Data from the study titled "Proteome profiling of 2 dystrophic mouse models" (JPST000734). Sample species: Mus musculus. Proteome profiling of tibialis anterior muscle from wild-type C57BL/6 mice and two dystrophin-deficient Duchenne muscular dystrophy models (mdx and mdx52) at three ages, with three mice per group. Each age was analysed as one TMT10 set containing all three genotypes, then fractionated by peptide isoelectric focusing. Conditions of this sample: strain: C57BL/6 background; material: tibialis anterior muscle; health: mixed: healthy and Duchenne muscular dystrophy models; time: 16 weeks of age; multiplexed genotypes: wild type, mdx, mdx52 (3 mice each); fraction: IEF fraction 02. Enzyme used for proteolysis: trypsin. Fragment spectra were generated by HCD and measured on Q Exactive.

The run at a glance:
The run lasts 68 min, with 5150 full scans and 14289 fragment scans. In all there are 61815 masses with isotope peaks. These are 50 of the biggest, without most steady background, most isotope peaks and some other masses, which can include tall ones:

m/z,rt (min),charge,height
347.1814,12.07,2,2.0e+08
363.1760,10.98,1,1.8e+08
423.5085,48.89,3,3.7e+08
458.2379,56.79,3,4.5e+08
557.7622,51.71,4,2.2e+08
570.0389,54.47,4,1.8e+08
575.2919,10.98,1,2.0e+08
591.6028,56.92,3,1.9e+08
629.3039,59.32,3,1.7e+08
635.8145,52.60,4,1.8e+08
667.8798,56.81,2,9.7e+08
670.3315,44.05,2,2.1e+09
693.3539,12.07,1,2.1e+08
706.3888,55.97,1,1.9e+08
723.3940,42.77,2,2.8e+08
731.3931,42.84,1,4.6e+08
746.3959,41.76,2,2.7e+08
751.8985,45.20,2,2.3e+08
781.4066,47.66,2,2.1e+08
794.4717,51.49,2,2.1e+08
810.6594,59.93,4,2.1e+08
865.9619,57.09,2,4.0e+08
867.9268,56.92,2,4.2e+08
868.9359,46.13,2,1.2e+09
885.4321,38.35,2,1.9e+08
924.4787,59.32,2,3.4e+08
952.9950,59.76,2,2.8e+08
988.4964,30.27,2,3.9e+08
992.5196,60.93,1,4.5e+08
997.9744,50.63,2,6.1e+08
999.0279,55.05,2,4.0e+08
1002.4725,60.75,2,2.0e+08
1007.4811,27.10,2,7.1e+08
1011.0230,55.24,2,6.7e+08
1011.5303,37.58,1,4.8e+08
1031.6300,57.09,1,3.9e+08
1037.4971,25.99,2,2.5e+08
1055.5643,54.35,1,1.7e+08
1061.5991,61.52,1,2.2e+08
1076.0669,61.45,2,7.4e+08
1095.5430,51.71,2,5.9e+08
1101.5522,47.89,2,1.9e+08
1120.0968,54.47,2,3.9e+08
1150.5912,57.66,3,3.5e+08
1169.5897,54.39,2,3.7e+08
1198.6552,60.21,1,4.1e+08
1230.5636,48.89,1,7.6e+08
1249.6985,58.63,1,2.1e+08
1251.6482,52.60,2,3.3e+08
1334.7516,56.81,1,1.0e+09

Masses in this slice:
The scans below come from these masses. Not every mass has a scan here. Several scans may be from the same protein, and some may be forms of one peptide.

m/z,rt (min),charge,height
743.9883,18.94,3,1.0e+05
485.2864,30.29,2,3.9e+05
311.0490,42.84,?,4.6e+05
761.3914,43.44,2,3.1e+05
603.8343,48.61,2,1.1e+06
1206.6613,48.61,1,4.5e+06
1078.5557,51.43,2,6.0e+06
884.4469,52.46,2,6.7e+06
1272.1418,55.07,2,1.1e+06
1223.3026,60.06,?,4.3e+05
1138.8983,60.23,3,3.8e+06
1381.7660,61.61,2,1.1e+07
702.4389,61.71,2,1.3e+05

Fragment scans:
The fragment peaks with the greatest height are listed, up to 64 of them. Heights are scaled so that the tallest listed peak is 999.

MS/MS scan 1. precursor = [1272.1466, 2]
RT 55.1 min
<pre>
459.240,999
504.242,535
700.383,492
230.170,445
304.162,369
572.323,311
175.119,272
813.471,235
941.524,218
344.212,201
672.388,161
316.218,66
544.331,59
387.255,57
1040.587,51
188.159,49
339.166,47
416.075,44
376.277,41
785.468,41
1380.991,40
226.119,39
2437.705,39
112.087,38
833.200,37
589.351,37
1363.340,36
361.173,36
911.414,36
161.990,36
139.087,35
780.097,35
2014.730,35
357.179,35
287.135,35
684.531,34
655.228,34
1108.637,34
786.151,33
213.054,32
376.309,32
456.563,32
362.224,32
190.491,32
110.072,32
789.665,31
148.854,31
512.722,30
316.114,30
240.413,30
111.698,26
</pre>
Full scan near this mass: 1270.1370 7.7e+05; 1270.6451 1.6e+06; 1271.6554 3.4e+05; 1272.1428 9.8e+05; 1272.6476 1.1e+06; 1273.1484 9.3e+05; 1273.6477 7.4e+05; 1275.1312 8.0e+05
Peptide call: (+229.16)-NDLQLQVQAESENLLDAEER
Probability correct: 0.99
From: Myosin-3 (Myh3, P13541)
Annotation:
459.240  b2
504.242  y4
700.383  b4
230.170  cleaved tag
304.162  y2
572.323  b3
175.119  y1
813.471  b5
941.524  b6
344.212  b1
672.388  a4
316.218  a1
544.331  a3
1040.587  b7
785.468  a5
112.087  imm R-NH3
357.179  int(DLQ)
287.135  y2-NH3
316.114  int(DAE)

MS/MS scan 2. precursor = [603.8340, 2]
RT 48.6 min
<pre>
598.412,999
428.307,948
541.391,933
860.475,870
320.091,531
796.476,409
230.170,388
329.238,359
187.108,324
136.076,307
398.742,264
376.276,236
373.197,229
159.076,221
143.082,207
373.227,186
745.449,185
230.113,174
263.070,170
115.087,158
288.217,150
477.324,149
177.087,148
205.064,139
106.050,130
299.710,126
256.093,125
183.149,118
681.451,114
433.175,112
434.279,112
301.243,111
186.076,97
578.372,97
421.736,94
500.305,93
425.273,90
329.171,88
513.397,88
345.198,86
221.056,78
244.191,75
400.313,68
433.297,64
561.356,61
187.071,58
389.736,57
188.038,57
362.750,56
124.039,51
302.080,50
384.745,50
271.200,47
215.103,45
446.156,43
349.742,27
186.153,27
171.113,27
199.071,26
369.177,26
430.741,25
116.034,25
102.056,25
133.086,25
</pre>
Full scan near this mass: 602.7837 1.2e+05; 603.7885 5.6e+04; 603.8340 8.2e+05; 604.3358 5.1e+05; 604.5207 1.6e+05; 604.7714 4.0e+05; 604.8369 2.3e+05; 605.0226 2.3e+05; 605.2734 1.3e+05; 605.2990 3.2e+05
Peptide call: (+229.16)-VVIGM(+15.99)DVAAS
Probability correct: 0.99
From: Beta-enolase (Eno3, P21550) (or a close relative)
Annotation:
598.412  b4
428.307  b2
541.391  b3
860.475  b6
320.091  int(GM(+15.99)D)
796.476  b6-CH4SO
230.170  cleaved tag
329.238  b1
187.108  int(DV-CO)
159.076  y2-H2O
143.082  int(AA)
745.449  b5
230.113  y3-H2O
263.070  int(M(+15.99)D)
115.087  int(AA-CO)
177.087  y2
205.064  int(GM(+15.99))
106.050  y1
681.451  b5-CH4SO
433.175  int(IGM(+15.99)D)
301.243  a1
513.397  a3
400.313  a2
215.103  int(DV)
171.113  int(IG)

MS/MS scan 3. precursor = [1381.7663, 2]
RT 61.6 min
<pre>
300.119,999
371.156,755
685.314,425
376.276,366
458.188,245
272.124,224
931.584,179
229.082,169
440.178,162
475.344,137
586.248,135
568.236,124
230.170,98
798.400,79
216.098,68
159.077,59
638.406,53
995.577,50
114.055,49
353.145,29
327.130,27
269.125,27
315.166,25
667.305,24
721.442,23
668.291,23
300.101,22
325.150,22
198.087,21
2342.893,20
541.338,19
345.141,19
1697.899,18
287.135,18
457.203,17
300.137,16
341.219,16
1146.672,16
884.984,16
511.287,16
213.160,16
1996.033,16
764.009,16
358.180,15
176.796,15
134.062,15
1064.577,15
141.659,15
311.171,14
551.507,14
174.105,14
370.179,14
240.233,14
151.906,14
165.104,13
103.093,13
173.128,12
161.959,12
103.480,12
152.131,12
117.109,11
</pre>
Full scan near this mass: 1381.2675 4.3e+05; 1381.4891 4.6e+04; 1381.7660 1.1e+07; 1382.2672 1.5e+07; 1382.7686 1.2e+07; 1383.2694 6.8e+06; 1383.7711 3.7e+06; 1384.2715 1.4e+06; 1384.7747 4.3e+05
Peptide call: (+42.01)-ADAASQVLLGSGLTILSQPLM(+15.99)YVK(+229.16)
Probability correct: 0.99
From: Mitochondrial carrier homolog 2 (Mtch2, Q791V5)
Annotation:
300.119  b3
371.156  b4
685.314  b7
376.276  y1
458.188  b5
272.124  a3
931.584  y6-CH4SO
229.082  b2
440.178  b5-H2O
475.344  y2
586.248  b6
568.236  b6-H2O
230.170  cleaved tag
798.400  b8
216.098  int(SQ)
159.077  int(AS)
638.406  y3
995.577  y6
114.055  b1
353.145  b4-H2O
269.125  int(ASQ-H2O)
315.166  int(SQV)
667.305  b7-H2O
721.442  y4-CH4SO
668.291  b7-NH3
198.087  int(SQ-H2O)
345.141  int(DAAS)
287.135  int(ASQ)
341.219  int(QVL)
1146.672  y8-CH4SO
213.160  int(VL)
358.180  int(PLM(+15.99))

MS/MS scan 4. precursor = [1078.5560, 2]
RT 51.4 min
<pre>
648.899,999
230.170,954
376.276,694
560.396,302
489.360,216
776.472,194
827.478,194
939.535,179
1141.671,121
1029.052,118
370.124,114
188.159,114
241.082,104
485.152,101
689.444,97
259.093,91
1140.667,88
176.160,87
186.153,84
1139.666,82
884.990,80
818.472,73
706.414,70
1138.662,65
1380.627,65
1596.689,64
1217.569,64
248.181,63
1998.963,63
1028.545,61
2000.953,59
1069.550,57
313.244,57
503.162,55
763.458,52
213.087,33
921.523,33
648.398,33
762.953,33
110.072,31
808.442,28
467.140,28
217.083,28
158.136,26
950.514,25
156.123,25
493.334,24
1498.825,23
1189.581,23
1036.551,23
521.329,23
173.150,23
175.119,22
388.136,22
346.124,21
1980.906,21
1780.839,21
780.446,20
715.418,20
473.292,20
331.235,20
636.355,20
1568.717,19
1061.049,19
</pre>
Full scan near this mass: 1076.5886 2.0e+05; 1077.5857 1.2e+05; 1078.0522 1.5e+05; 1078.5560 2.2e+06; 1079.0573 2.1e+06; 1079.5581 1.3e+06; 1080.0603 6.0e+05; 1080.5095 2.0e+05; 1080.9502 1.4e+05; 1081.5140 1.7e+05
Peptide call: (+229.16)-GTEDELDK(+100.02)YSEALK(+229.16)
Probability correct: 0.40
Could also be: something else (confidence 0.60)
From: Tropomyosin alpha-1 chain (Tpm1, P58771) (or a close relative), if the peptide is right
Annotation:
230.170  cleaved tag
376.276  y1
560.396  y3
489.360  y2
776.472  y5
939.535  y6
689.444  y4
1380.627  b9
1596.689  b11
1217.569  b8
1069.550  prec-H2O^2
921.523  y6-H2O
1189.581  a8
346.124  int(TED)
1780.839  b13
1568.717  a11

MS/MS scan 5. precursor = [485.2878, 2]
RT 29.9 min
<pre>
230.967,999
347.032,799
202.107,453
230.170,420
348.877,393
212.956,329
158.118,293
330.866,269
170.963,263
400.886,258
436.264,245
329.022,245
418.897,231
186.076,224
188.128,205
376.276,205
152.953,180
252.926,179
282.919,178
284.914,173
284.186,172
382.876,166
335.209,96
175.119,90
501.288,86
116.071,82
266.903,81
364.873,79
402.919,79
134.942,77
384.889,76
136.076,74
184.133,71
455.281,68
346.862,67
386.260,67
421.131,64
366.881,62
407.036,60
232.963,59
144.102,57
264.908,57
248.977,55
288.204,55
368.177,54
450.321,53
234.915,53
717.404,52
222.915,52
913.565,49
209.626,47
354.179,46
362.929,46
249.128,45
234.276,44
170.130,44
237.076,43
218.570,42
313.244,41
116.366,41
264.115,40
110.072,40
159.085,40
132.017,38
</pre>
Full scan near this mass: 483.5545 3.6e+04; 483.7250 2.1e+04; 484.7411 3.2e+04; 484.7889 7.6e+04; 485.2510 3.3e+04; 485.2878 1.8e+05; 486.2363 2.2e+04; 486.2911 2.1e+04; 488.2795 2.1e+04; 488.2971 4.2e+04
Peptide call: unassigned

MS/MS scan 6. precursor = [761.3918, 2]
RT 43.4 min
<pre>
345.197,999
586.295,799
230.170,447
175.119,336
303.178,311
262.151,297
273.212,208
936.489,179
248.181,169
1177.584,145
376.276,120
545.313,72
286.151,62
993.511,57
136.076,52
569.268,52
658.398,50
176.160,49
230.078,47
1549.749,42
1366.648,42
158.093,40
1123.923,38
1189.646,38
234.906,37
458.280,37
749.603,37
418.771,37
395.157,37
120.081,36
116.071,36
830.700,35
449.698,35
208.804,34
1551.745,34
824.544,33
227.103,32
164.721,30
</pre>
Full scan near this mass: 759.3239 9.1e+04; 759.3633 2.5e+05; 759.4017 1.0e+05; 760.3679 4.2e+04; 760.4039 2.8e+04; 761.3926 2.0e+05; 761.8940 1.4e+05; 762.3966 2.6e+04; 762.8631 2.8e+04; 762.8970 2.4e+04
Peptide call: (+229.16)-N(+0.98)LSIYDGPEQR
Probability correct: 0.99
From: Electron transfer flavoprotein-ubiquinone oxidoreductase, mitochondrial (Etfdh, Q921G7)
Annotation:
345.197  b1
586.295  y5
230.170  cleaved tag
175.119  y1
303.178  y2
936.489  b6
1177.584  y10
545.313  b3
286.151  y2-NH3
993.511  b7
136.076  imm Y
569.268  y5-NH3
658.398  b4
158.093  y1-NH3
458.280  b2
227.103  int(PE)

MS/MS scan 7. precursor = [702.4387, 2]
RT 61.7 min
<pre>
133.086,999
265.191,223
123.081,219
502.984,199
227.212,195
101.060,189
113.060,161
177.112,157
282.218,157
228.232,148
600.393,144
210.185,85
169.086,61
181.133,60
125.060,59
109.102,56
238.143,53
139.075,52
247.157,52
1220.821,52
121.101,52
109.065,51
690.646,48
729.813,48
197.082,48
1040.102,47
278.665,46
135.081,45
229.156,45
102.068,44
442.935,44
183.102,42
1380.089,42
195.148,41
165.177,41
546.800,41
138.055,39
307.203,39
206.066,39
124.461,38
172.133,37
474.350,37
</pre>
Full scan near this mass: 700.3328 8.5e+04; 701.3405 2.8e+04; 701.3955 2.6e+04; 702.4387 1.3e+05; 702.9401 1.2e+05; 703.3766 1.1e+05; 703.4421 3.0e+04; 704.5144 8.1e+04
Peptide call: unassigned

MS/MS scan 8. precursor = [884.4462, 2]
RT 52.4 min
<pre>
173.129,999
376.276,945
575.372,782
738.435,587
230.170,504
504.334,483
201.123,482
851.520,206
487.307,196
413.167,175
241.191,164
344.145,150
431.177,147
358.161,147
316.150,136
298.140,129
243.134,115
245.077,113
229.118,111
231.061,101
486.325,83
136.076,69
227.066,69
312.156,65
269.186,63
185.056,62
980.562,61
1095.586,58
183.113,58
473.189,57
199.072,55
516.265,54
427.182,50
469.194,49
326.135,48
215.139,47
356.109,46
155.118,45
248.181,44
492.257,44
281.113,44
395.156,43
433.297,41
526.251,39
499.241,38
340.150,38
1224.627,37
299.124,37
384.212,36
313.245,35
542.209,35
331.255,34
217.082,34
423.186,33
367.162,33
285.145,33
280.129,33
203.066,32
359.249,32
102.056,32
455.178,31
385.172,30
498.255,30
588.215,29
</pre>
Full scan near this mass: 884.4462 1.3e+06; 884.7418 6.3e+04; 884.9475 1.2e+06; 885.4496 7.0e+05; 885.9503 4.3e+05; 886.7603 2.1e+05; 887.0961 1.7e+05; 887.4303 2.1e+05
Peptide call: SIDDLEDELYAQK(+229.16)
Probability correct: 0.99
From: Tropomyosin alpha-1 chain (Tpm1, P58771)
Annotation:
173.129  a2
376.276  y1
575.372  y3
738.435  y4
230.170  cleaved tag
504.334  y2
201.123  b2
851.520  y5
487.307  y2-NH3
413.167  b4-H2O
344.145  int(IDD)
431.177  b4
358.161  int(DLE)
316.150  b3
298.140  b3-H2O
243.134  int(LE)
245.077  int(ED)
229.118  int(ID)
231.061  int(DD)
486.325  y2-H2O
136.076  imm Y
227.066  int(ED-H2O)
980.562  y6
1095.586  y7
183.113  b2-H2O
473.189  int(DDLE)
215.139  int(LE-CO)
526.251  b5-H2O
340.150  int(DLE-H2O)
1224.627  y8
217.082  int(ED-CO)
203.066  int(DD-CO)
359.249  y1-NH3
102.056  imm E

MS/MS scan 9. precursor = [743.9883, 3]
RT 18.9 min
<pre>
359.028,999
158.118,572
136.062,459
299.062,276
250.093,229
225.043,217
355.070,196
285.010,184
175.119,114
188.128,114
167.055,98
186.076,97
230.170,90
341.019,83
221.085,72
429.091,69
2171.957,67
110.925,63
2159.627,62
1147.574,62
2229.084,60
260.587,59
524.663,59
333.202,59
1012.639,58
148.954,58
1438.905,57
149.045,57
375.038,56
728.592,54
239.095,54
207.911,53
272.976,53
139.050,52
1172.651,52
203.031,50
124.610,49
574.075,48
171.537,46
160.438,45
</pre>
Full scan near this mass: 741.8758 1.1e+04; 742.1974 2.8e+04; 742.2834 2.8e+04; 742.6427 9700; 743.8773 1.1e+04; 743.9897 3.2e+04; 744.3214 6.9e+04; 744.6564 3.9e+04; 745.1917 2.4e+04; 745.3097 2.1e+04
Peptide call: no reliable match

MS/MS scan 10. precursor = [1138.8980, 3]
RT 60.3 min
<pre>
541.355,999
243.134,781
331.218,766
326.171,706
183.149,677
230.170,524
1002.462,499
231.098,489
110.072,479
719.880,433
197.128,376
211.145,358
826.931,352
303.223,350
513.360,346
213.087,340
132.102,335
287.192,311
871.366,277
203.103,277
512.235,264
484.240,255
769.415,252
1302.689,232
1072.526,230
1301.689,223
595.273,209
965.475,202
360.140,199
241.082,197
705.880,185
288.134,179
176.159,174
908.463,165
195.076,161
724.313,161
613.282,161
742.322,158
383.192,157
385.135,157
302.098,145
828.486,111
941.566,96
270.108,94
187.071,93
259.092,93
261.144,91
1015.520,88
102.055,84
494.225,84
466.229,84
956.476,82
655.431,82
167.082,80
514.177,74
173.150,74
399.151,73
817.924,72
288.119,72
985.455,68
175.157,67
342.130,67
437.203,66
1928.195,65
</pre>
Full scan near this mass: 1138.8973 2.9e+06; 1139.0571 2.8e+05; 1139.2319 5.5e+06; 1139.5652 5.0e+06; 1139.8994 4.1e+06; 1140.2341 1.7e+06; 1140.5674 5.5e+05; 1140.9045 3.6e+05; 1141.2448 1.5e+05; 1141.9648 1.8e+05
Peptide call: (+229.16)-TPIPW(+3.99)LSSGEHVDYNVDVGIPLDGETEEL
Probability correct: 0.85
Could also be: something else (confidence 0.15)
From: Myozenin-1 (Myoz1, Q9JK37)
Annotation:
541.355  b3
243.134  y2-H2O
331.218  b1
326.171  int(PLD)
183.149  int(PI-CO)
230.170  cleaved tag
1002.462  y9
231.098  int(ET)
110.072  imm H
719.880  b11^2
211.145  int(PI)
826.931  b13^2
303.223  a1
513.360  a3
213.087  int(ET-H2O)
132.102  y1
203.103  int(ET-CO)
512.235  int(PLDGE)
769.415  b12^2
1302.689  b10 M+1
1072.526  b17^2
1301.689  b10
965.475  b15^2
360.140  int(ETE)
241.082  int(EE-H2O)
288.134  int(PW(+3.99))
908.463  b14^2
613.282  int(PLDGET)
383.192  int(PLDG)
302.098  int(DGE)
828.486  b5
941.566  b6
270.108  int(GET-H2O)
187.071  int(GE)
259.092  int(EE)
261.144  y2
102.055  imm E
956.476  b15-H2O^2
817.924  b13-H2O^2
288.119  int(GET)
342.130  int(ETE-H2O)

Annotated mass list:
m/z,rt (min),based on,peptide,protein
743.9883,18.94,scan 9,no label,-
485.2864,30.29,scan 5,no label,-
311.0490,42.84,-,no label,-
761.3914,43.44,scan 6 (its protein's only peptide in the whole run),(+229.16)-N(+0.98)LSIYDGPEQR,Etfdh (rests on one peptide)
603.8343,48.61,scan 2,(+229.16)-VVIGM(+15.99)DVAAS,Eno3 (or a close relative)
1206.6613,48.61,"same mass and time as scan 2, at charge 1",(+229.16)-VVIGM(+15.99)DVAAS,Eno3 (or a close relative)
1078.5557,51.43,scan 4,(+229.16)-GTEDELDK(+100.02)YSEALK(+229.16) (only a guess),"Tpm1 (or a close relative), if the peptide is right"
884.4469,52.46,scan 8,SIDDLEDELYAQK(+229.16),Tpm1
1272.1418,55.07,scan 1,(+229.16)-NDLQLQVQAESENLLDAEER,Myh3
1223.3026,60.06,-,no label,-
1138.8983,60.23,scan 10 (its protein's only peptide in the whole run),(+229.16)-TPIPW(+3.99)LSSGEHVDYNVDVGIPLDGETEEL,Myoz1 (rests on one peptide)
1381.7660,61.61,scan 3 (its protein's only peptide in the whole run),(+42.01)-ADAASQVLLGSGLTILSQPLM(+15.99)YVK(+229.16),Mtch2 (rests on one peptide)
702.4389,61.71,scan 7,no label,-